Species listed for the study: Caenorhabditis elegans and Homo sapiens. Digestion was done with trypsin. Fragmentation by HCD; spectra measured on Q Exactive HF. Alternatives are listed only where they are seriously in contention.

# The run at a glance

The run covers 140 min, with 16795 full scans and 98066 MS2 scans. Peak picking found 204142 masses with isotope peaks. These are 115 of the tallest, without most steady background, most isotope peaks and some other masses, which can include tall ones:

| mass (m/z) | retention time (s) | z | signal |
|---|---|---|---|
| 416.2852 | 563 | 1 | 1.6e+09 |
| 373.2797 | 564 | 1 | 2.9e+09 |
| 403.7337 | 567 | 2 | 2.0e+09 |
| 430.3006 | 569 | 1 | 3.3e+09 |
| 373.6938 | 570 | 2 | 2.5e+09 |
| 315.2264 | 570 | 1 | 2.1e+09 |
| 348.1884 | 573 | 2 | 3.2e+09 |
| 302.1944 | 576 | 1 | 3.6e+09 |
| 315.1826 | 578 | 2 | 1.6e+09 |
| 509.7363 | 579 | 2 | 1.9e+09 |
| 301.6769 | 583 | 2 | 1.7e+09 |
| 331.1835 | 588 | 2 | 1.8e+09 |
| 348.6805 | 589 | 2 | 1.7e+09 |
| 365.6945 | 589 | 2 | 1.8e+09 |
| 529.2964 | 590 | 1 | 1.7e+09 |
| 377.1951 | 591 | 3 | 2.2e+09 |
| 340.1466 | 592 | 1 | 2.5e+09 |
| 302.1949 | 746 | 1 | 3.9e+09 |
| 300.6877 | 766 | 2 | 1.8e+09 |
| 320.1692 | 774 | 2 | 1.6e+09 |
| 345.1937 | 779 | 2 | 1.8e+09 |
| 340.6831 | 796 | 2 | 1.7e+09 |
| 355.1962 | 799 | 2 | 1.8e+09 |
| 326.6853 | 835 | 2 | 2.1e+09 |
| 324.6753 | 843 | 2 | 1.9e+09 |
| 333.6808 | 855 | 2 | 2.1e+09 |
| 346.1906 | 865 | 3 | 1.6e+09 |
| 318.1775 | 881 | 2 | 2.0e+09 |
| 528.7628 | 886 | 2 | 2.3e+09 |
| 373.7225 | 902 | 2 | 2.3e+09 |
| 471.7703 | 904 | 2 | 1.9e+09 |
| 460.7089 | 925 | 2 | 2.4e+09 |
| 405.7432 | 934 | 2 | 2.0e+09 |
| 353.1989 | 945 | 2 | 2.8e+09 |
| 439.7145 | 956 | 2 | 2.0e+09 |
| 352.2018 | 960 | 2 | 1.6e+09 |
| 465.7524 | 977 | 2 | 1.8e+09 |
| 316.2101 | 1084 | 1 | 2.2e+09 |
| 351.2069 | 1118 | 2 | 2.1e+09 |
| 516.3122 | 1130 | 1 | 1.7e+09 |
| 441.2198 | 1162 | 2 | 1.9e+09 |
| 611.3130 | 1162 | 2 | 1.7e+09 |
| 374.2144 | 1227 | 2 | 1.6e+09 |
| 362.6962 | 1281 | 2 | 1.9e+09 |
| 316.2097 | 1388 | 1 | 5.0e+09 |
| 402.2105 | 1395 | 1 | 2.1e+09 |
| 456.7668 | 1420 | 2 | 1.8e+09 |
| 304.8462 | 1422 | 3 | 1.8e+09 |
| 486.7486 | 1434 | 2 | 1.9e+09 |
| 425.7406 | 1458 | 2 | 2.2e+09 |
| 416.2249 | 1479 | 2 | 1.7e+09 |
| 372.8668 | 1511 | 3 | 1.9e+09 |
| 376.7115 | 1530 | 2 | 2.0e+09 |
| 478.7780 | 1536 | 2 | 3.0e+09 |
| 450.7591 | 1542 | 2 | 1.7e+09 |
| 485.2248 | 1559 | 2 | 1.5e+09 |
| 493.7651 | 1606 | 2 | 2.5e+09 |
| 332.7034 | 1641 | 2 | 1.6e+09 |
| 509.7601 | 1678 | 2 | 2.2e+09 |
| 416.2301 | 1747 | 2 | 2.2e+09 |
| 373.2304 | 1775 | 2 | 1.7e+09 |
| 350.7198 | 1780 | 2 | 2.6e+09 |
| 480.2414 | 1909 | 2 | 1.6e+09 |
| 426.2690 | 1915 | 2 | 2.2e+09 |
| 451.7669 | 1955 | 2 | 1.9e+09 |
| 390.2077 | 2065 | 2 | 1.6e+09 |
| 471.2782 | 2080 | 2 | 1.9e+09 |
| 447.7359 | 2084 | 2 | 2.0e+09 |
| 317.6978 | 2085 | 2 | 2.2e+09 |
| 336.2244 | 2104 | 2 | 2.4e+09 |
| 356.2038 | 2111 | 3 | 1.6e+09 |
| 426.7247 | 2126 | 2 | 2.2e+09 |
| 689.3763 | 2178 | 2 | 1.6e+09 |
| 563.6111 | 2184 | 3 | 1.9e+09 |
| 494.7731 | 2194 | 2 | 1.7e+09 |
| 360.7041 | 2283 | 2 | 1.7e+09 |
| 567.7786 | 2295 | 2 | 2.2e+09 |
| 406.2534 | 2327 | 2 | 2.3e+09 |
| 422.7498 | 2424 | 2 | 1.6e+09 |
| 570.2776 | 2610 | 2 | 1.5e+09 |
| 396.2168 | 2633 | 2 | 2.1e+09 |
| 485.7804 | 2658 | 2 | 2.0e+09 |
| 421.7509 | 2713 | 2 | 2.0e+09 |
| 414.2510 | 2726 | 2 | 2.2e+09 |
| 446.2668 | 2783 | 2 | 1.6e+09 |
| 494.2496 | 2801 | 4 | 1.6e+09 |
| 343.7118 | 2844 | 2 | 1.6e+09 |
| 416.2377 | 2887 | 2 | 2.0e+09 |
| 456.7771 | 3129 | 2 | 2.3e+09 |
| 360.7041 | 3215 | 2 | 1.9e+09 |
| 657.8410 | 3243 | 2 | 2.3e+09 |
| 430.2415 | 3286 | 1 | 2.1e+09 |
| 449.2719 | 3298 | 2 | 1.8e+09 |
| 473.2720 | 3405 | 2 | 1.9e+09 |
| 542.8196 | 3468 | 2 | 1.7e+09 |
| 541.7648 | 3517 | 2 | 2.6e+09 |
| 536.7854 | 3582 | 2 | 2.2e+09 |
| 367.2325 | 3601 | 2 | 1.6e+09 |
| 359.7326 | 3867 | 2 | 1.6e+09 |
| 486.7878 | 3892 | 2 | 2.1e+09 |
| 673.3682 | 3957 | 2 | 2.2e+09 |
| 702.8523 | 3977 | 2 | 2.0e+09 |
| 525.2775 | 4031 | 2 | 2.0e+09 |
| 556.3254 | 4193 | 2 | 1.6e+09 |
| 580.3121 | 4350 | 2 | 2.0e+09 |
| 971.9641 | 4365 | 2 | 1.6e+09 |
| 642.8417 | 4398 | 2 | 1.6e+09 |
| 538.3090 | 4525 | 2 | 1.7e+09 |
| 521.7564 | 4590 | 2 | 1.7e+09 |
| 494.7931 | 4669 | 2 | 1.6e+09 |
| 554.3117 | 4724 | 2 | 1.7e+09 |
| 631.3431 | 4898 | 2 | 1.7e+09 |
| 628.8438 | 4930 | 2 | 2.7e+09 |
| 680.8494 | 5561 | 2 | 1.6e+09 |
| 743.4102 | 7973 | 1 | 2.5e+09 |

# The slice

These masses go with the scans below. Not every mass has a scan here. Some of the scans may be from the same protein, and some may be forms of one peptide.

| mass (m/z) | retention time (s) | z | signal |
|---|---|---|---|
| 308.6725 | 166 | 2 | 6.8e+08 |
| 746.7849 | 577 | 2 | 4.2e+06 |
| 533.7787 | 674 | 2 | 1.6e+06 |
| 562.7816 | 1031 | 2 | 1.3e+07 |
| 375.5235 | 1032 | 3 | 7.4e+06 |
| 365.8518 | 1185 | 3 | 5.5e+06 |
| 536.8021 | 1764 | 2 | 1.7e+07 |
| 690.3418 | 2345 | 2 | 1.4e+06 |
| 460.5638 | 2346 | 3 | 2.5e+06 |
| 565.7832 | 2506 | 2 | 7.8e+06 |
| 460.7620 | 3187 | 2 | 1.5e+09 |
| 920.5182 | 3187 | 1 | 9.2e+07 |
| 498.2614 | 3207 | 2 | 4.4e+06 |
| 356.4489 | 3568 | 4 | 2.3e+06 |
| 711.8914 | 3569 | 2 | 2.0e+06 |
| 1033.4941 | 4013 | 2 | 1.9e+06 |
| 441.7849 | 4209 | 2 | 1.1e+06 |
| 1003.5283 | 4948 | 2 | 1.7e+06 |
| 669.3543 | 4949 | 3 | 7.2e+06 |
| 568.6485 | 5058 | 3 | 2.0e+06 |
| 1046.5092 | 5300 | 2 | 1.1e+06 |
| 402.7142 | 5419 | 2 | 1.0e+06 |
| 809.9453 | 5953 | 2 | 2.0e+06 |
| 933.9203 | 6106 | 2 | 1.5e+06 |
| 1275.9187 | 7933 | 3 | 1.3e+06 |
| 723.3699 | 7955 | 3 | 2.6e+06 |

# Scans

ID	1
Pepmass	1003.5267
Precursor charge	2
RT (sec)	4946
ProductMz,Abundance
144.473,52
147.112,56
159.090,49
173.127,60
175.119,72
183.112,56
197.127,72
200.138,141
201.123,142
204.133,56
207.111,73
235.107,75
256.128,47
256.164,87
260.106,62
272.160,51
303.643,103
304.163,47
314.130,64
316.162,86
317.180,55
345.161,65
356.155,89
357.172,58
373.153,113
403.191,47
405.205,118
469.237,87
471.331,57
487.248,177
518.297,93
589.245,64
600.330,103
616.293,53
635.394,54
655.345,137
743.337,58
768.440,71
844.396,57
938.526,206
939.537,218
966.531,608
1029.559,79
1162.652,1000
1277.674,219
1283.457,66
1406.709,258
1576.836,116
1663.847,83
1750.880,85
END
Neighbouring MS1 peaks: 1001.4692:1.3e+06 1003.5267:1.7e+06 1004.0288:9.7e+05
Fragment matches:
173.127,IS-CO internal
175.119,y1+
183.112,IS-H2O internal
197.127,PV internal
201.123,IS internal
256.164,b3+
272.160,AIS internal
304.163,y2+
405.205,y3+
469.237,b6-H2O+
487.248,b6+
518.297,y4+
600.330,b7+
655.345,y5+
768.440,y6+
844.396,b9+
966.531,y8+
1162.652,y10+
1277.674,y11+
1406.709,y12+
1576.836,y14+
1663.847,y15+
1750.880,y16+
Top hit: AAISSGIEDPVPTLHLTER - 99%

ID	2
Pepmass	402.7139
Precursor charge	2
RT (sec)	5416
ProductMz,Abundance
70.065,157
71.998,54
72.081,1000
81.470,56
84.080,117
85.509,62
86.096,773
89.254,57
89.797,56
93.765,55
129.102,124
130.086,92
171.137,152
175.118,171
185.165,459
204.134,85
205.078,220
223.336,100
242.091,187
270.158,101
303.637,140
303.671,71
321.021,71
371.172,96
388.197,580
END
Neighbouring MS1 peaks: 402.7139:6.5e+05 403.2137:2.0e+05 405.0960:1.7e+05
Fragment matches: no ion series assigned
Top hit: no peptide assigned

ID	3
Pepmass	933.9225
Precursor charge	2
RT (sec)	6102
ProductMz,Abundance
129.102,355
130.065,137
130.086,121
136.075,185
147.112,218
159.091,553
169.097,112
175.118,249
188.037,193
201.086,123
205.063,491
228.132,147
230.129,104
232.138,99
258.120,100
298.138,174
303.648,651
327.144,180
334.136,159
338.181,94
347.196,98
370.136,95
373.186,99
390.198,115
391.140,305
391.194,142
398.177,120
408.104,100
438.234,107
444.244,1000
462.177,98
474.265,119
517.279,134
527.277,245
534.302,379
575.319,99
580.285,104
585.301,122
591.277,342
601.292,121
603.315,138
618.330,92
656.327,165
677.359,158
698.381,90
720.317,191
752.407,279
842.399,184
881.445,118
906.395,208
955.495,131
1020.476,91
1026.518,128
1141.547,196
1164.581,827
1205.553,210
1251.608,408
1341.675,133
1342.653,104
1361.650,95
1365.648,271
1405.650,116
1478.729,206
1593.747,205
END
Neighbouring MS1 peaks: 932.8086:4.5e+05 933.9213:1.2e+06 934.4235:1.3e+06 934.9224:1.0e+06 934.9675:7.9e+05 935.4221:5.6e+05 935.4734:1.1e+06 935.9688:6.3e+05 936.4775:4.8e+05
Fragment matches:
129.102,y1-H2O+
130.086,y1-NH3+
147.112,y1+
159.091,imm W
205.063,b2+
298.138,PAE internal
327.144,b3-CH4SO+
347.196,y3+
391.140,b3+
398.177,b4-CH4SO+
444.244,y4+
462.177,b4+
527.277,y5-CH4SO+
591.277,y5+
720.317,y6+
842.399,y7-CH4SO+
906.395,y7+
1026.518,y9-CH4SO+
1141.547,y10-CH4SO+
1205.553,y10+
1405.650,y12+
Top hit: GM[+15.9949]WASLDALWEM[+15.9949]PAEK - 99%

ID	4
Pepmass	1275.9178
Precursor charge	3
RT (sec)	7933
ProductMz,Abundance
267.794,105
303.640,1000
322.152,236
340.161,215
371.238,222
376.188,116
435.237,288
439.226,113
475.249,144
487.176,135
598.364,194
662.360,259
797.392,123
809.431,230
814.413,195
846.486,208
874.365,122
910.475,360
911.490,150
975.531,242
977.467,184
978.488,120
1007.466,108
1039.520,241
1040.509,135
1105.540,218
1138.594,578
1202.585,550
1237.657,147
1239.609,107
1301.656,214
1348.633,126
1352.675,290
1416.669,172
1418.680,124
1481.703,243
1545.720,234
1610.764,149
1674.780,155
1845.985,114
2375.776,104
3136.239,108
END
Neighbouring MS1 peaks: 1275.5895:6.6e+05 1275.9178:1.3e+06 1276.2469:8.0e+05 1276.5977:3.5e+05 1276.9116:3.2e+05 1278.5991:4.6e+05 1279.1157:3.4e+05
Fragment matches:
322.152,y2+
340.161,PNQ internal
371.238,y3-CH4SO+
376.188,FLD internal
435.237,y3+
475.249,b4+
598.364,y5-CH4SO+
662.360,y5+
797.392,b7-NH3+
809.431,y6+
814.413,b7+
846.486,y7-CH4SO+
910.475,y7+
977.467,b8+
1039.520,y8+
1105.540,b9+
1202.585,y9+
1237.657,y10-CH4SO+
1301.656,y10+
1348.633,b11+
1352.675,y11-CH4SO+
1416.669,y11+
1545.720,y12+
Top hit: VFLDPNQYQQDMTNTIQN[+0.9840]GAEDVYETFNIIM[+15.9949]R at M+1 - 65% / VFLDPNQYQQDMTN[+0.9840]TIQNGAEDVYETFNIIM[+15.9949]R at M+1 - 15% / VFLDPNQYQQDMTNTIQNGAEDVYETFNIIM[+15.9949]R at M+2 - 5%
The 1 Da shift has two readings: isotope or deamidation.

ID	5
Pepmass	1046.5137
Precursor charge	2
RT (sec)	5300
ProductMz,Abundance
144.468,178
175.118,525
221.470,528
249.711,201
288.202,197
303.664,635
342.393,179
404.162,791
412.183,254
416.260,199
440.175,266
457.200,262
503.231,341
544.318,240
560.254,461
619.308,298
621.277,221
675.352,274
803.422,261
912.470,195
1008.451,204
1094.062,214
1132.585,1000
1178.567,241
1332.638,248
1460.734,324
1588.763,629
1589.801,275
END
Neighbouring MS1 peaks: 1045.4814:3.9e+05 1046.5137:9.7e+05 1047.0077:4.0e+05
Fragment matches: no ion series assigned
Top hit: unknown

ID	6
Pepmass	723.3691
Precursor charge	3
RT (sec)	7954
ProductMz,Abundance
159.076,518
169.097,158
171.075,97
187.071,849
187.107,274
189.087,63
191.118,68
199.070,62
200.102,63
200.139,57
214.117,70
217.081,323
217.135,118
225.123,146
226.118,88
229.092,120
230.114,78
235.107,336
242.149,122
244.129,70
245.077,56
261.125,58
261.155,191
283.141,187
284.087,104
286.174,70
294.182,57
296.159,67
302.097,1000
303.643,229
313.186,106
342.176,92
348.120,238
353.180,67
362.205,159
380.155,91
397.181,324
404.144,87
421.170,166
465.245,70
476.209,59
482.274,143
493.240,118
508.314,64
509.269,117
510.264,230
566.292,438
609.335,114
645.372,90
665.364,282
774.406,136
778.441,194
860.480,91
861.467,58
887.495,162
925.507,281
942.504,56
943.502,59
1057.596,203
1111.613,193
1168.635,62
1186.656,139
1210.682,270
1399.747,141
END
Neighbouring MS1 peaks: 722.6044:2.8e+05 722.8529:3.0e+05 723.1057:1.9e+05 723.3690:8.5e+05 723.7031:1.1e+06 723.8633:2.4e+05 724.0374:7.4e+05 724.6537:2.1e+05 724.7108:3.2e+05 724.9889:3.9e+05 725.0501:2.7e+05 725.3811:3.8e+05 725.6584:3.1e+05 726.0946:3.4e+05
Fragment matches:
159.076,a2+
169.097,PA internal
187.071,b2+
217.081,ED-CO internal
229.092,NN internal
244.129,y2-NH3+
245.077,ED internal
261.155,y2+
283.141,PAN internal
284.087,b3-H2O+
286.174,VK[+58.0055] internal
302.097,b3+
342.176,NNI internal
362.205,y3+
397.181,PANN internal
509.269,y4+
510.264,PANNI internal
566.292,y5+
609.335,PANNIV internal
665.364,y6+
778.441,y7+
860.480,y15++
925.507,y8+
1111.613,y9+
1210.682,y10+
Top hit: GEDFPANNIVK[+58.0055]FLVGFTNK - 75%

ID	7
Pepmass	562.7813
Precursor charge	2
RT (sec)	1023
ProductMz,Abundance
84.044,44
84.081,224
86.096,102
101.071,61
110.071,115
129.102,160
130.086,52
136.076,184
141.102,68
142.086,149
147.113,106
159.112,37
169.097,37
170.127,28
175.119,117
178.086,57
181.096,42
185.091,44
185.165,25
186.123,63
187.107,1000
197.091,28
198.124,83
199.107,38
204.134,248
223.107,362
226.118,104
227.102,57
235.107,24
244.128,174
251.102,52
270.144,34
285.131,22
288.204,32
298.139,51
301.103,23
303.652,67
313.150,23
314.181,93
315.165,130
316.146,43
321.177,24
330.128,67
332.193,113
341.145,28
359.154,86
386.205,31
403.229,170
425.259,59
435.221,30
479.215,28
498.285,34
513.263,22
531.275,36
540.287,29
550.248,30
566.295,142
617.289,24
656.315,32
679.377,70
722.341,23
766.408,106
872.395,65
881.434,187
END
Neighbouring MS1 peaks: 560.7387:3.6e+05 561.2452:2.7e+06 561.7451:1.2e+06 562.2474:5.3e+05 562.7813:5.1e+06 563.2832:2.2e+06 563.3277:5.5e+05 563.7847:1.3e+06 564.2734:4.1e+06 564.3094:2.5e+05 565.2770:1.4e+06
Fragment matches:
84.044,imm Q-NH3
84.081,imm K-NH3
86.096,imm L/I
101.071,imm Q
129.102,y1-H2O+
130.086,y1-NH3+
136.076,imm Y
147.113,y1+
186.123,y2-H2O+
187.107,y2-NH3+
204.134,y2+
226.118,b2-H2O+
227.102,b2-NH3+
235.107,YA internal
244.128,b2+
314.181,y3-H2O+
315.165,y3-NH3+
332.193,y3+
341.145,b3-H2O+
359.154,b3+
386.205,y4-NH3+
403.229,y4+
435.221,SLYA internal
479.215,DSLY internal
566.295,y5+
679.377,y6+
722.341,b6+
766.408,y7+
881.434,y8+
Top hit: GK[+58.0055]DSLYAQGK - 75%

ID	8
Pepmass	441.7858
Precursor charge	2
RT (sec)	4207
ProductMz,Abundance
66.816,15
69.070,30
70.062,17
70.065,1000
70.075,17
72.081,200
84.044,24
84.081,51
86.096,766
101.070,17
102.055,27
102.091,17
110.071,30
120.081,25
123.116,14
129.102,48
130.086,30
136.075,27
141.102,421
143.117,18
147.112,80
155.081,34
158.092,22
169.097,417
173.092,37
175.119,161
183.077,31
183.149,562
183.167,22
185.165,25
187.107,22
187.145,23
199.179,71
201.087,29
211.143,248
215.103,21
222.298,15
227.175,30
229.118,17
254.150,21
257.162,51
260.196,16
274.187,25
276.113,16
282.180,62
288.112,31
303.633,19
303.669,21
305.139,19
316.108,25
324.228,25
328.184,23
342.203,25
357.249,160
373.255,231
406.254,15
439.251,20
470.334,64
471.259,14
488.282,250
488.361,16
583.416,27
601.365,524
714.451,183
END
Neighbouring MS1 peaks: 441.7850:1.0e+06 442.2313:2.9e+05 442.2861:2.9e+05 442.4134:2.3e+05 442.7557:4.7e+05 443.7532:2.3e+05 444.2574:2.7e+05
Fragment matches:
70.065,imm P
72.081,imm V
84.044,imm E-H2O
84.081,imm K-NH3
86.096,imm L/I
102.055,a1+
129.102,y1-H2O+
130.086,y1-NH3+
147.112,y1+
173.092,a2+
183.077,b2-H2O+
201.087,b2+
260.196,y2+
324.228,ILP internal
357.249,y3+
470.334,y4+
583.416,y5+
Top hit: EAVILPIK - 98%

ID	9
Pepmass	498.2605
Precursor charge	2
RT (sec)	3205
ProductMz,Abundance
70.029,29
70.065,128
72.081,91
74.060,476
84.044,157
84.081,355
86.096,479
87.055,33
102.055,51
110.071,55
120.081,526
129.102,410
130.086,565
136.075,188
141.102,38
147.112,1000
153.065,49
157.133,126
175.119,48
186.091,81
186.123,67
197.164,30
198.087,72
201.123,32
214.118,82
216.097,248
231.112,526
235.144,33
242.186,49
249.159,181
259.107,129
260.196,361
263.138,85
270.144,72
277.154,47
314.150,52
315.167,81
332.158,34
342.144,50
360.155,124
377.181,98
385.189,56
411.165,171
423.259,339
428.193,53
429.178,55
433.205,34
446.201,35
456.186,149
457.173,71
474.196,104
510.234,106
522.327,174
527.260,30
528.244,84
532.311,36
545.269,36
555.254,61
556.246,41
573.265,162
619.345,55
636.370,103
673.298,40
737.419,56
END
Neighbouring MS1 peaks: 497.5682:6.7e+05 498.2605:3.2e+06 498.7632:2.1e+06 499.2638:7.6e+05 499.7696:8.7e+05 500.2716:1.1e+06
Fragment matches:
74.060,imm T
84.044,imm Q-NH3
84.081,imm K-NH3
86.096,imm L/I
87.055,imm N
120.081,imm F
129.102,y1-H2O+
130.086,y1-NH3+
147.112,y1+
242.186,y2-H2O+
259.107,b2-NH3+
260.196,y2+
360.155,b3-NH3+
377.181,b3+
619.345,y6+
Top hit: QFTTSGNLK - 55%

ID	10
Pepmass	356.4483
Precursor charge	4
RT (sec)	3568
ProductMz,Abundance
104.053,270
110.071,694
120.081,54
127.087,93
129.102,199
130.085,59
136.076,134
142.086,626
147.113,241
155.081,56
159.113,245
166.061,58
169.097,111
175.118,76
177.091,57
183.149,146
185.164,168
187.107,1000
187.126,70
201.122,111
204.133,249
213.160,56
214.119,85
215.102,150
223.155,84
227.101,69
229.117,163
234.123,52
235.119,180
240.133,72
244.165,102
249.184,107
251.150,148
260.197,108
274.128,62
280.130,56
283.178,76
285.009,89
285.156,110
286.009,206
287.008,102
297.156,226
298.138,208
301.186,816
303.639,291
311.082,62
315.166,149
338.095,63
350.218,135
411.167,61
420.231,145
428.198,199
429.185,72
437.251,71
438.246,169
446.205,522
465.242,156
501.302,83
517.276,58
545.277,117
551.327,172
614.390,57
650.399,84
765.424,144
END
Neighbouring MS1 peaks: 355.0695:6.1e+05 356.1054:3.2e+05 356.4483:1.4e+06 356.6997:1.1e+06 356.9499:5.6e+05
Fragment matches:
104.053,imm M
110.071,imm H
127.087,PG-CO internal
129.102,y1-H2O+
130.085,y1-NH3+
147.113,y1+
155.081,PG internal
159.113,a1+
185.164,VI-CO internal
187.107,y2-NH3+
201.122,ID-CO internal
204.133,y2+
213.160,VI internal
215.102,DV internal
223.155,LH-CO internal
229.117,ID internal
235.119,HP internal
251.150,LH internal
283.178,y3-H2O+
297.156,b2-H2O+
298.138,b2-NH3+
301.186,y3+
315.166,b2+
350.218,VLH internal
420.231,y4-H2O+
428.198,b3-H2O+
429.185,b3-NH3+
438.246,y4+
446.205,b3+
465.242,DVLH internal
517.276,a4+
545.277,b4+
551.327,y5+
650.399,y6+
765.424,y7+
Top hit: K[+58.0055]QMVIDVLHPGK - 75%

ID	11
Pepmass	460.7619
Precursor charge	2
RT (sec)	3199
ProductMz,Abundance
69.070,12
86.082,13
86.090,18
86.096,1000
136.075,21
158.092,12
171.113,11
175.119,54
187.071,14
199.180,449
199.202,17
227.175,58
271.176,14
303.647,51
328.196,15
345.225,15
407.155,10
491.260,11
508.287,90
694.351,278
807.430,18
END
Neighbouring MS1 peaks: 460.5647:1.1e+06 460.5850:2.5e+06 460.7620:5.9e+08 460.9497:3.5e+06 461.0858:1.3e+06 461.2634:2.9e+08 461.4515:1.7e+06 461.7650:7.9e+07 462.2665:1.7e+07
Fragment matches:
86.096,imm L/I
136.075,imm Y
158.092,y1-NH3+
171.113,IG internal
175.119,y1+
187.071,GE internal
199.180,a2+
227.175,b2+
271.176,y2-NH3+
328.196,y3-NH3+
345.225,y3+
407.155,GEYG internal
491.260,y4-NH3+
508.287,y4+
694.351,y6+
807.430,y7+
Top hit: LIGEYGLR - 99%

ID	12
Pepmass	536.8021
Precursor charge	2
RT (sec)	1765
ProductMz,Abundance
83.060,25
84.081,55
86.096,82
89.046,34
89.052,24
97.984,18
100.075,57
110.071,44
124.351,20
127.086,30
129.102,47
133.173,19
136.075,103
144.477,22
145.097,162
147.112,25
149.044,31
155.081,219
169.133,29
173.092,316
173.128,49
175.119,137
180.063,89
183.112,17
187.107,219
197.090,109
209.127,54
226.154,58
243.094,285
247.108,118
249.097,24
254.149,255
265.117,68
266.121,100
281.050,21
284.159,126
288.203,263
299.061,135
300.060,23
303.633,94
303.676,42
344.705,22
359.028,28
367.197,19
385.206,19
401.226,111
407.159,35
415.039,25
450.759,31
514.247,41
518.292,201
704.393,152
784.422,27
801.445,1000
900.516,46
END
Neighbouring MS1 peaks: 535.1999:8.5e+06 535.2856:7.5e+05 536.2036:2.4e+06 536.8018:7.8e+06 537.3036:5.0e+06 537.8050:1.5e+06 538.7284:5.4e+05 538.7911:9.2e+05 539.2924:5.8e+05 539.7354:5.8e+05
Fragment matches:
86.096,imm L/I
145.097,a2+
155.081,b2-H2O+
173.092,b2+
175.119,y1+
254.149,b3-H2O+
284.159,PK[+58.0055] internal
288.203,y2+
367.197,PK[+58.0055]T-H2O internal
385.206,PK[+58.0055]T internal
401.226,y6++
450.759,y7++
514.247,PK[+58.0055]TE internal
518.292,y4+
704.393,y5+
784.422,y6-NH3+
801.445,y6+
900.516,y7+
Top hit: ATVPK[+58.0055]TEIR - 75%

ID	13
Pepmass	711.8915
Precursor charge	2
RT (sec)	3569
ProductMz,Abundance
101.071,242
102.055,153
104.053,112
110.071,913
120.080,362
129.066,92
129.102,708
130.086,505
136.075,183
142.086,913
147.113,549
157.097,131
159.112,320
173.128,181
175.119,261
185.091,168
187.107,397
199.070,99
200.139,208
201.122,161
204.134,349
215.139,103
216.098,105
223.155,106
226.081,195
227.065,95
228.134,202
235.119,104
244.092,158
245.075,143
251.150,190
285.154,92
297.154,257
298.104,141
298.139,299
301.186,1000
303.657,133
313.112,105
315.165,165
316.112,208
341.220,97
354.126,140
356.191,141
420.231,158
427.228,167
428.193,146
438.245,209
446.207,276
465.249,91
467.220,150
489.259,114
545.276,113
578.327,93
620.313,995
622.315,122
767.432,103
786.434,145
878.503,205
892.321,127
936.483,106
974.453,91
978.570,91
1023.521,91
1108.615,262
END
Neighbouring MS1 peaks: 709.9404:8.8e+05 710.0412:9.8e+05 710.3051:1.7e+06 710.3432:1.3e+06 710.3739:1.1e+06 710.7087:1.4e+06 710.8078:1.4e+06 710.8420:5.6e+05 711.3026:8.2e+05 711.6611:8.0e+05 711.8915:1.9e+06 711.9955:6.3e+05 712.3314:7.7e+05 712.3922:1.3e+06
Fragment matches:
101.071,imm Q
104.053,imm M
110.071,imm H
129.102,y1-H2O+
130.086,y1-NH3+
147.113,y1+
159.112,a1+
187.107,y2-NH3+
204.134,y2+
223.155,LH-CO internal
235.119,HP internal
251.150,LH internal
297.154,b2-H2O+
298.139,b2-NH3+
301.186,y3+
315.165,b2+
428.193,b3-H2O+
438.245,y4+
446.207,b3+
545.276,b4+
878.503,y8+
1108.615,y10+
Top hit: K[+58.0055]QMVIDVLHPGK - 75%

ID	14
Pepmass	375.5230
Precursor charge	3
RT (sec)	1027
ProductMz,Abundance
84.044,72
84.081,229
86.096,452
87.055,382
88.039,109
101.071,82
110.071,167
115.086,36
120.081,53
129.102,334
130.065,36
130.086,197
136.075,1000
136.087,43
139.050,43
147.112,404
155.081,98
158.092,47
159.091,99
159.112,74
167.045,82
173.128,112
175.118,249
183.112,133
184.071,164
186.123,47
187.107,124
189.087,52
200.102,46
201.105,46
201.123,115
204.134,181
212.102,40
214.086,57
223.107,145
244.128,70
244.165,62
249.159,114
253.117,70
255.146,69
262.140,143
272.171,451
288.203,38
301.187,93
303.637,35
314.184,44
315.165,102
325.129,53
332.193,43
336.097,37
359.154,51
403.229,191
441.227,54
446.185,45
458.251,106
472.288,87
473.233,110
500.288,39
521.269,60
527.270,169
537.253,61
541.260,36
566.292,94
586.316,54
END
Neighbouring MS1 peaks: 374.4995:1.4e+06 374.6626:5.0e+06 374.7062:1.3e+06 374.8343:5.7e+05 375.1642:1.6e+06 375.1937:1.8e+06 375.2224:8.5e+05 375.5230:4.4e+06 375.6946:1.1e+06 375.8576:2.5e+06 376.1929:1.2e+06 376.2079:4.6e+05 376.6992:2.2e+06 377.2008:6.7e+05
Fragment matches:
84.044,imm Q-NH3
84.081,imm K-NH3
86.096,imm L/I
88.039,imm D
101.071,imm Q
129.102,y1-H2O+
130.086,y1-NH3+
136.075,imm Y
147.112,y1+
186.123,y2-H2O+
187.107,y2-NH3+
204.134,y2+
244.128,b2+
314.184,y3-H2O+
315.165,y3-NH3+
332.193,y3+
359.154,b3+
403.229,y4+
441.227,y8++
446.185,b4+
541.260,b5-H2O+
566.292,y5+
Top hit: GK[+58.0055]DSLYAQGK - 75%

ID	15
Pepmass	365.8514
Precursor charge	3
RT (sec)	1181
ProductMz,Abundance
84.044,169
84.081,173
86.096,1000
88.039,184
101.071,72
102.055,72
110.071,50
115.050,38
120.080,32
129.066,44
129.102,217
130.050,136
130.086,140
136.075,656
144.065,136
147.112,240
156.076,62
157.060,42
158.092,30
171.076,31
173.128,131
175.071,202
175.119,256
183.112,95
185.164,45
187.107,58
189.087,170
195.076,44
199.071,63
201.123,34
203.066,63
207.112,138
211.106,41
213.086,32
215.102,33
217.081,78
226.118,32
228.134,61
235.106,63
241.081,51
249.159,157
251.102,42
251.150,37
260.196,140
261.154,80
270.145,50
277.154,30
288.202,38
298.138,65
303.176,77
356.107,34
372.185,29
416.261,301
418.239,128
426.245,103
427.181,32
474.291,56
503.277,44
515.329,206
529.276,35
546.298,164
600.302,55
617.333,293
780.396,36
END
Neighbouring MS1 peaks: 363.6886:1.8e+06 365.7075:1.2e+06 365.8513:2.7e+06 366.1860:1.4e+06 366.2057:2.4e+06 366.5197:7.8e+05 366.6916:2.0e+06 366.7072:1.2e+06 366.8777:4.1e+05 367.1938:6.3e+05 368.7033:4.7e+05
Fragment matches:
84.044,imm Q-NH3
86.096,imm L/I
88.039,a1+
101.071,imm Q
136.075,imm Y
158.092,y1-NH3+
173.128,SL-CO internal
175.071,a2+
175.119,y1+
183.112,SL-H2O internal
201.123,SL internal
203.066,b2+
207.112,YA-CO internal
235.106,YA internal
249.159,LY-CO internal
277.154,LY internal
298.138,b3-H2O+
372.185,QGK[+58.0055] internal
418.239,y3+
529.276,y4-NH3+
546.298,y4+
600.302,y5-NH3+
617.333,y5+
780.396,y6+
Top hit: DSLYAQGK[+58.0055]R - 75%

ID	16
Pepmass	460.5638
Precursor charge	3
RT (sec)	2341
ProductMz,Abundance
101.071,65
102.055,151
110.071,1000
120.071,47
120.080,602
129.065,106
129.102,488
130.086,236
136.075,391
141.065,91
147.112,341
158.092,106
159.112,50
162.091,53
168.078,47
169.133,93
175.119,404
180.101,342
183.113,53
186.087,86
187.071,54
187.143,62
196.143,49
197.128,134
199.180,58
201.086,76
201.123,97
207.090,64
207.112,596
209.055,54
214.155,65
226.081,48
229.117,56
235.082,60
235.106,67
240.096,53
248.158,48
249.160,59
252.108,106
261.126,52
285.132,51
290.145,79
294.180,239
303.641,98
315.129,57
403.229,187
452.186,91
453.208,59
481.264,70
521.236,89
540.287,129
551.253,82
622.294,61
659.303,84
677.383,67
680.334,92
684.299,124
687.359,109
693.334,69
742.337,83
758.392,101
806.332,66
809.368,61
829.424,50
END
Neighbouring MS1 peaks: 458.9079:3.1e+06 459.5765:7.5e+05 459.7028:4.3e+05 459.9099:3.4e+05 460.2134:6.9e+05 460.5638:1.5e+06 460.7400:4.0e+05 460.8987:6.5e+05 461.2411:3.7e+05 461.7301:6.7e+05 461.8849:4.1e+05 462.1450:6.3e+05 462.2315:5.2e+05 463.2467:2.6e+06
Fragment matches:
102.055,imm E
110.071,imm H
120.080,imm F
158.092,y1-NH3+
175.119,y1+
235.082,b2-NH3+
252.108,b2+
290.145,y2+
315.129,NAE internal
403.229,y3+
452.186,b4+
540.287,y4+
551.253,b5+
622.294,b6+
687.359,y5+
693.334,b7+
758.392,y6+
829.424,y7+
Top hit: HNAEVAAFHLDR - 99%

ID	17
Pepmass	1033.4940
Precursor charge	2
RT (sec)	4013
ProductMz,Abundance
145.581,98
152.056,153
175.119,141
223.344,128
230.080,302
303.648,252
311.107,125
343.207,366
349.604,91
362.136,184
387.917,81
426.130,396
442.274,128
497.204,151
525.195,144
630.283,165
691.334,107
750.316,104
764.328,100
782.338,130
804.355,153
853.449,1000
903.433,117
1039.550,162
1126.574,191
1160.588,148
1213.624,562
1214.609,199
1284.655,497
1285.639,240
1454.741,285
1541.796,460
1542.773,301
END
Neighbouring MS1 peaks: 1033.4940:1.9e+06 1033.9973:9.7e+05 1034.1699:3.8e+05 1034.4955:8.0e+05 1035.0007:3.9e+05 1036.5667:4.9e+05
Fragment matches:
175.119,y1+
311.107,b2+
343.207,y3+
362.136,b3-CH4SO+
426.130,b3+
442.274,y4+
497.204,a4+
525.195,b4+
764.328,b7-H2O+
782.338,b7+
853.449,y8+
1039.550,y10+
1126.574,y11+
1213.624,y12+
1284.655,y13+
1454.741,y15+
1541.796,y16+
Top hit: YM[+15.9949]DVSGLASSSVPANEVPAR - 99%

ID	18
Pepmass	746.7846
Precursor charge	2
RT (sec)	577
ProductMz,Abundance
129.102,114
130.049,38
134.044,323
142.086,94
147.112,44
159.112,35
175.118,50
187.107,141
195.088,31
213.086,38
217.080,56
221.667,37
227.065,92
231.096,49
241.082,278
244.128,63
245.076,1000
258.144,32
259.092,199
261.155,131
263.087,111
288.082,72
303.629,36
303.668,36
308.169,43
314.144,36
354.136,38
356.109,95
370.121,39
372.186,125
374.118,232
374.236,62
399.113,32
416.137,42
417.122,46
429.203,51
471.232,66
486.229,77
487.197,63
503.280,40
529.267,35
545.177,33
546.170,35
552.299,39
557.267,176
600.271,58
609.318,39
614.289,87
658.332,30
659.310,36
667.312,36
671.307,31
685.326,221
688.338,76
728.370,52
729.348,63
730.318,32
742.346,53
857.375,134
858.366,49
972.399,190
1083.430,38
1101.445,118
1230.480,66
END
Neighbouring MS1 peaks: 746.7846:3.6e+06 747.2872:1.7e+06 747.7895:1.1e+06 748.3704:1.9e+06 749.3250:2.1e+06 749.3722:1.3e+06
Fragment matches:
134.044,y1+
159.112,a1+
231.096,EE-CO internal
241.082,EE-H2O internal
244.128,b2+
245.076,y2-H2O+
259.092,EE internal
263.087,y2+
288.082,GDD internal
314.144,QGGA internal
372.186,b3+
374.118,y3-H2O+
417.122,GDDE internal
429.203,b4+
486.229,b5+
557.267,b6+
614.289,b7+
667.312,b8-H2O+
685.326,b8+
742.346,b9+
857.375,b10+
972.399,b11+
1083.430,b12-H2O+
1101.445,b12+
1230.480,b13+
Top hit: K[+58.0055]GQGGAGAGDDEEED - 75%

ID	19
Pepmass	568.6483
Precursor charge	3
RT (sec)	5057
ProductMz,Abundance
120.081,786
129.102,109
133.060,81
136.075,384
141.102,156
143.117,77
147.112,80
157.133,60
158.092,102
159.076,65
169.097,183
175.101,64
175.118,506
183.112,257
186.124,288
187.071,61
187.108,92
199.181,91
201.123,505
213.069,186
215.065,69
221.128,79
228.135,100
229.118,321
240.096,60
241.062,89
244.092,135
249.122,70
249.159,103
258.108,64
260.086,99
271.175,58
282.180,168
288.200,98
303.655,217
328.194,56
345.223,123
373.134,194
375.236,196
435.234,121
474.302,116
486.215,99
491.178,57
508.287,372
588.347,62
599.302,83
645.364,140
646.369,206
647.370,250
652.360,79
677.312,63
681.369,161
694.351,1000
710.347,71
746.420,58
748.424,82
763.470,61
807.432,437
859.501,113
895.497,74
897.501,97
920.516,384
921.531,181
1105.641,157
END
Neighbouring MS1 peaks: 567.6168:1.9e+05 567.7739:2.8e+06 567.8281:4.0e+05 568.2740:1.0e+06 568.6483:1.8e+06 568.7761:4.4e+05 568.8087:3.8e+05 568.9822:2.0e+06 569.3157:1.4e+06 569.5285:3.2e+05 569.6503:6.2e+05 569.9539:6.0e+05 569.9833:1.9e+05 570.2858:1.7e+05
Compared with scan 11, the neutral mass is about 783.41 Da heavier. The peaks in common include scan 11's y1+, y3+, y4+, y6+ and y7+.
Fragment matches:
136.075,imm Y
158.092,y1-NH3+
159.076,GE-CO internal
175.118,y1+
187.071,GE internal
201.123,a2+
229.118,b2+
240.096,QE-H2O internal
244.092,DQ internal
258.108,QE internal
271.175,y2-NH3+
288.200,y2+
328.194,y3-NH3+
345.223,y3+
373.134,DQE internal
486.215,b4+
508.287,y4+
599.302,b5+
694.351,y6+
807.432,y7+
897.501,b7+
920.516,y8+
1105.641,y9+
Top hit: LDQELK[+57.0215]LIGEYGLR - 90%

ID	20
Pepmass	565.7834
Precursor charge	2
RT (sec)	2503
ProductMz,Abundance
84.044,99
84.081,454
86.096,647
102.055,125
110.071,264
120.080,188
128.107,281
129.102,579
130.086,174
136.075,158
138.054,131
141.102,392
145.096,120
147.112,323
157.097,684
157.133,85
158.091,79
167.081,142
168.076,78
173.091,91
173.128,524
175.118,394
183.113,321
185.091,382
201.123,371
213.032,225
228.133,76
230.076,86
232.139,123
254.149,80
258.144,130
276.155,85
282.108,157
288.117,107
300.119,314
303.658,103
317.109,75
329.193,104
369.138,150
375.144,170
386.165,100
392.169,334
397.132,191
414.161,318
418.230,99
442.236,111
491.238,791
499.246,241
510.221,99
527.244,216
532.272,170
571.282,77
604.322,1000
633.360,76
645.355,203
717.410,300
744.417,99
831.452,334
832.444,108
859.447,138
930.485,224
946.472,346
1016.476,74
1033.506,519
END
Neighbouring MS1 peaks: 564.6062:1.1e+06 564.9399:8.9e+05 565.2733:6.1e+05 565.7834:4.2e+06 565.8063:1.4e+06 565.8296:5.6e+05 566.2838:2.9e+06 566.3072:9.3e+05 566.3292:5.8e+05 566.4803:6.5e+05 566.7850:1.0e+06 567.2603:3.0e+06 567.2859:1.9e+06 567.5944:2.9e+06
Fragment matches:
86.096,imm L/I
157.097,a2+
158.091,y1-NH3+
167.081,b2-H2O+
175.118,y1+
185.091,b2+
228.133,NL internal
230.076,DN internal
232.139,y2+
282.108,b3-H2O+
300.119,b3+
317.109,SDN internal
375.144,y3-NH3+
386.165,a4+
392.169,y3+
397.132,b4-NH3+
414.161,b4+
491.238,y4+
499.246,a5+
510.221,b5-NH3+
527.244,b5+
604.322,y5+
717.410,y6+
831.452,y7+
946.472,y8+
1016.476,y9-NH3+
1033.506,y9+
Top hit: PSDNLIVC[+57.0215]GR - 99%

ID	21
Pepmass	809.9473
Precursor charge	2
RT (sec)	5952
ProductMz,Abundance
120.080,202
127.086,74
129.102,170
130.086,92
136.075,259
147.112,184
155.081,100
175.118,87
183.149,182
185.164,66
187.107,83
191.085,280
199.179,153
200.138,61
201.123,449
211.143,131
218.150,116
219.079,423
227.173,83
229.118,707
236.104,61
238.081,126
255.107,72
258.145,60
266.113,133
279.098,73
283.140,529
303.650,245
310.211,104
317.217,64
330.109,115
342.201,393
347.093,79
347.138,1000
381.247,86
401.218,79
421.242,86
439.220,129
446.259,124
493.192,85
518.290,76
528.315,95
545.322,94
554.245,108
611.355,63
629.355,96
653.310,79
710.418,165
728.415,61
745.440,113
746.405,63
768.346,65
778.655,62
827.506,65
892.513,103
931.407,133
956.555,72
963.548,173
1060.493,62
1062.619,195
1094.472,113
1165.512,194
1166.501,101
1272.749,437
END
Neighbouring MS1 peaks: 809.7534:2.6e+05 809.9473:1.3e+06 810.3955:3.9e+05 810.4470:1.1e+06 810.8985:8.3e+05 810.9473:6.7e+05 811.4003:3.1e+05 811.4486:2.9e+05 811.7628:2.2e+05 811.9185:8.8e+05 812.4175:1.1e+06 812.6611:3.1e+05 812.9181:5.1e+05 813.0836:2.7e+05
Fragment matches:
120.080,imm F
129.102,y1-H2O+
130.086,y1-NH3+
147.112,y1+
155.081,b2-CH4SO+
183.149,PI-CO internal
191.085,a2+
200.138,y2-H2O+
201.123,y2-NH3+
211.143,PI internal
218.150,y2+
219.079,b2+
229.118,VE internal
283.140,b3-CH4SO+
310.211,PIV internal
317.217,y3+
330.109,b3-NH3+
347.138,b3+
381.247,PIVA internal
446.259,y4+
528.315,PIVAF internal
545.322,y5+
728.415,y7-NH3+
745.440,y7+
892.513,y8+
963.548,y9+
1062.619,y10+
1272.749,y12+
Top hit: M[+15.9949]AQPIVAFTVVEVAK - 99%

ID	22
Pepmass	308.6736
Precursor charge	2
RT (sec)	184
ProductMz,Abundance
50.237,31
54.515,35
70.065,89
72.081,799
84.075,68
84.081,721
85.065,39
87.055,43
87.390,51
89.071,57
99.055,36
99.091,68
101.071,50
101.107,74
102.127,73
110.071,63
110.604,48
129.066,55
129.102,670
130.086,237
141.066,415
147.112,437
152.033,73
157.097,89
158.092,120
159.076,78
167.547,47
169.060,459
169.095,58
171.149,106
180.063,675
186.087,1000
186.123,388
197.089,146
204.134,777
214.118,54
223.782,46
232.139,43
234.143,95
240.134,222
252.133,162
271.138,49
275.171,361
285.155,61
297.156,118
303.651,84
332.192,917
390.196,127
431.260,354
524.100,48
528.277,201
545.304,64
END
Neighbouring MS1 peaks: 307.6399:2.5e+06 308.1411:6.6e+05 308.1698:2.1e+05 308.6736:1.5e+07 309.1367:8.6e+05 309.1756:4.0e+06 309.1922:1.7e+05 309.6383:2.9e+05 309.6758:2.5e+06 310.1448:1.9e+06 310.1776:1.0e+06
Fragment matches:
72.081,imm V
84.081,imm K-NH3
87.055,imm N
101.071,GA-CO internal
101.107,imm K
129.066,GA internal
129.102,y1-H2O+
130.086,y1-NH3+
147.112,y1+
157.097,VG internal
158.092,a2+
169.060,b2-NH3+
186.087,b2+
186.123,y2-H2O+
204.134,y2+
214.118,NV internal
271.138,NVG internal
275.171,y3+
285.155,b3+
332.192,y4+
431.260,y5+
528.277,y6-NH3+
545.304,y6+
Top hit: ANVGAGK - 99%

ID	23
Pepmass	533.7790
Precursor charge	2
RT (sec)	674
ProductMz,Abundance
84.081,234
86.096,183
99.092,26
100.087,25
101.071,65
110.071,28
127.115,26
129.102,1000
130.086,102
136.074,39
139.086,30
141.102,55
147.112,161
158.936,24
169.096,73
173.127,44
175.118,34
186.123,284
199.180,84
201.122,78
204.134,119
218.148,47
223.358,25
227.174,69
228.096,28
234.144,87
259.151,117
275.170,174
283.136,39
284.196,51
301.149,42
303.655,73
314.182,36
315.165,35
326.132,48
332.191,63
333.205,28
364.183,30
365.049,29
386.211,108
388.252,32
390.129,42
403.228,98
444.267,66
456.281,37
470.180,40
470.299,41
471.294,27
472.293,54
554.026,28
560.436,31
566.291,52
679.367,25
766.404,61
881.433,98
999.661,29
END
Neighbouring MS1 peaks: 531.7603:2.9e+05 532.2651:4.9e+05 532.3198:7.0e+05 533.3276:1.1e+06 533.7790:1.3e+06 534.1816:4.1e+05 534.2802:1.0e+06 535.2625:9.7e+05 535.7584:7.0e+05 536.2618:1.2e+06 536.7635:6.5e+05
Fragment matches:
84.081,imm K-NH3
86.096,imm L/I
101.071,imm Q
129.102,y1-H2O+
130.086,y1-NH3+
136.074,imm Y
147.112,y1+
169.096,b2-NH3+
186.123,b2+
204.134,y2+
283.136,b3-H2O+
301.149,b3+
314.182,y3-H2O+
315.165,y3-NH3+
332.191,y3+
364.183,SLY internal
403.228,y4+
566.291,y5+
766.404,y7+
881.433,y8+
Top hit: GKDSLYAQGK - 99%

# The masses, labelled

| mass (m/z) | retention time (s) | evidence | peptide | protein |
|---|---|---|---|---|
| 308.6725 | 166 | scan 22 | ANVGAGK | RPS24 |
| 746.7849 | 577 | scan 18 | K[+58.0055]GQGGAGAGDDEEED (uncertain) | RPS9, if the peptide is right |
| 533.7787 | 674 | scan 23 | GKDSLYAQGK | RPL36A |
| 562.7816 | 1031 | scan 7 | GK[+58.0055]DSLYAQGK (uncertain) | RPL36A, if the peptide is right |
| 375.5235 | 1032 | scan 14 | GK[+58.0055]DSLYAQGK (uncertain) | RPL36A, if the peptide is right |
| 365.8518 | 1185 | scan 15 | DSLYAQGK[+58.0055]R (uncertain) | RPL36A, if the peptide is right |
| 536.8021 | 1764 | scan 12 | ATVPK[+58.0055]TEIR (uncertain) | RPS24, if the peptide is right |
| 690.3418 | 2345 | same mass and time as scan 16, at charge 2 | HNAEVAAFHLDR | FAM20B |
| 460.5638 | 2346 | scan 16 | HNAEVAAFHLDR | FAM20B |
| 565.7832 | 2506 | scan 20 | PSDNLIVC[+57.0215]GR | PWP1 |
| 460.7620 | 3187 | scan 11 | LIGEYGLR | RPS9 |
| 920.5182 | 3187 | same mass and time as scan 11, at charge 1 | LIGEYGLR | RPS9 |
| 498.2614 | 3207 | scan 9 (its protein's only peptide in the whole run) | QFTTSGNLK (uncertain) | ZBTB17, if the peptide is right (rests on one peptide) |
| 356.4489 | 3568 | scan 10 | K[+58.0055]QMVIDVLHPGK (uncertain) | RPS24, if the peptide is right |
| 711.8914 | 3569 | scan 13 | K[+58.0055]QMVIDVLHPGK (uncertain) | RPS24, if the peptide is right |
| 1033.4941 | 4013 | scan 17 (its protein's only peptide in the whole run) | YM[+15.9949]DVSGLASSSVPANEVPAR | HOXD13 (rests on one peptide) |
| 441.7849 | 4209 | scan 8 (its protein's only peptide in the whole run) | EAVILPIK | VPS4A (or a close relative) (rests on one peptide) |
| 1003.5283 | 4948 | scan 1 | AAISSGIEDPVPTLHLTER | CNOT3 |
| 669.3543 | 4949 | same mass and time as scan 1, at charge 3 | AAISSGIEDPVPTLHLTER | CNOT3 |
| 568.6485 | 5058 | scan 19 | LDQELK[+57.0215]LIGEYGLR | RPS9 |
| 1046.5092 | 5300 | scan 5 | unlabelled | - |
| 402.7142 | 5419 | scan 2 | unlabelled | - |
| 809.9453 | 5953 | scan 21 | M[+15.9949]AQPIVAFTVVEVAK | AQR |
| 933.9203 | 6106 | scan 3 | GM[+15.9949]WASLDALWEM[+15.9949]PAEK | ZMPSTE24 |
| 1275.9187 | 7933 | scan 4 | VFLDPNQYQQDMTNTIQN[+0.9840]GAEDVYETFNIIM[+15.9949]R at M+1 (uncertain) | AQR |
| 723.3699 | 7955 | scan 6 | GEDFPANNIVK[+58.0055]FLVGFTNK (uncertain) | SSR1, if the peptide is right |

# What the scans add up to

- Scans 4 and 21: 2 peptides of RNA helicase aquarius (AQR, O60306, Homo sapiens). These scans cover residues 510-524 and 627-658 of its 1485 residues.
- Scans 11 and 19: 2 peptides of Small ribosomal subunit protein uS4 (RPS9, P46781, Homo sapiens). These scans cover residues 25-38 of its 194 residues. Scan 18 may belong here too.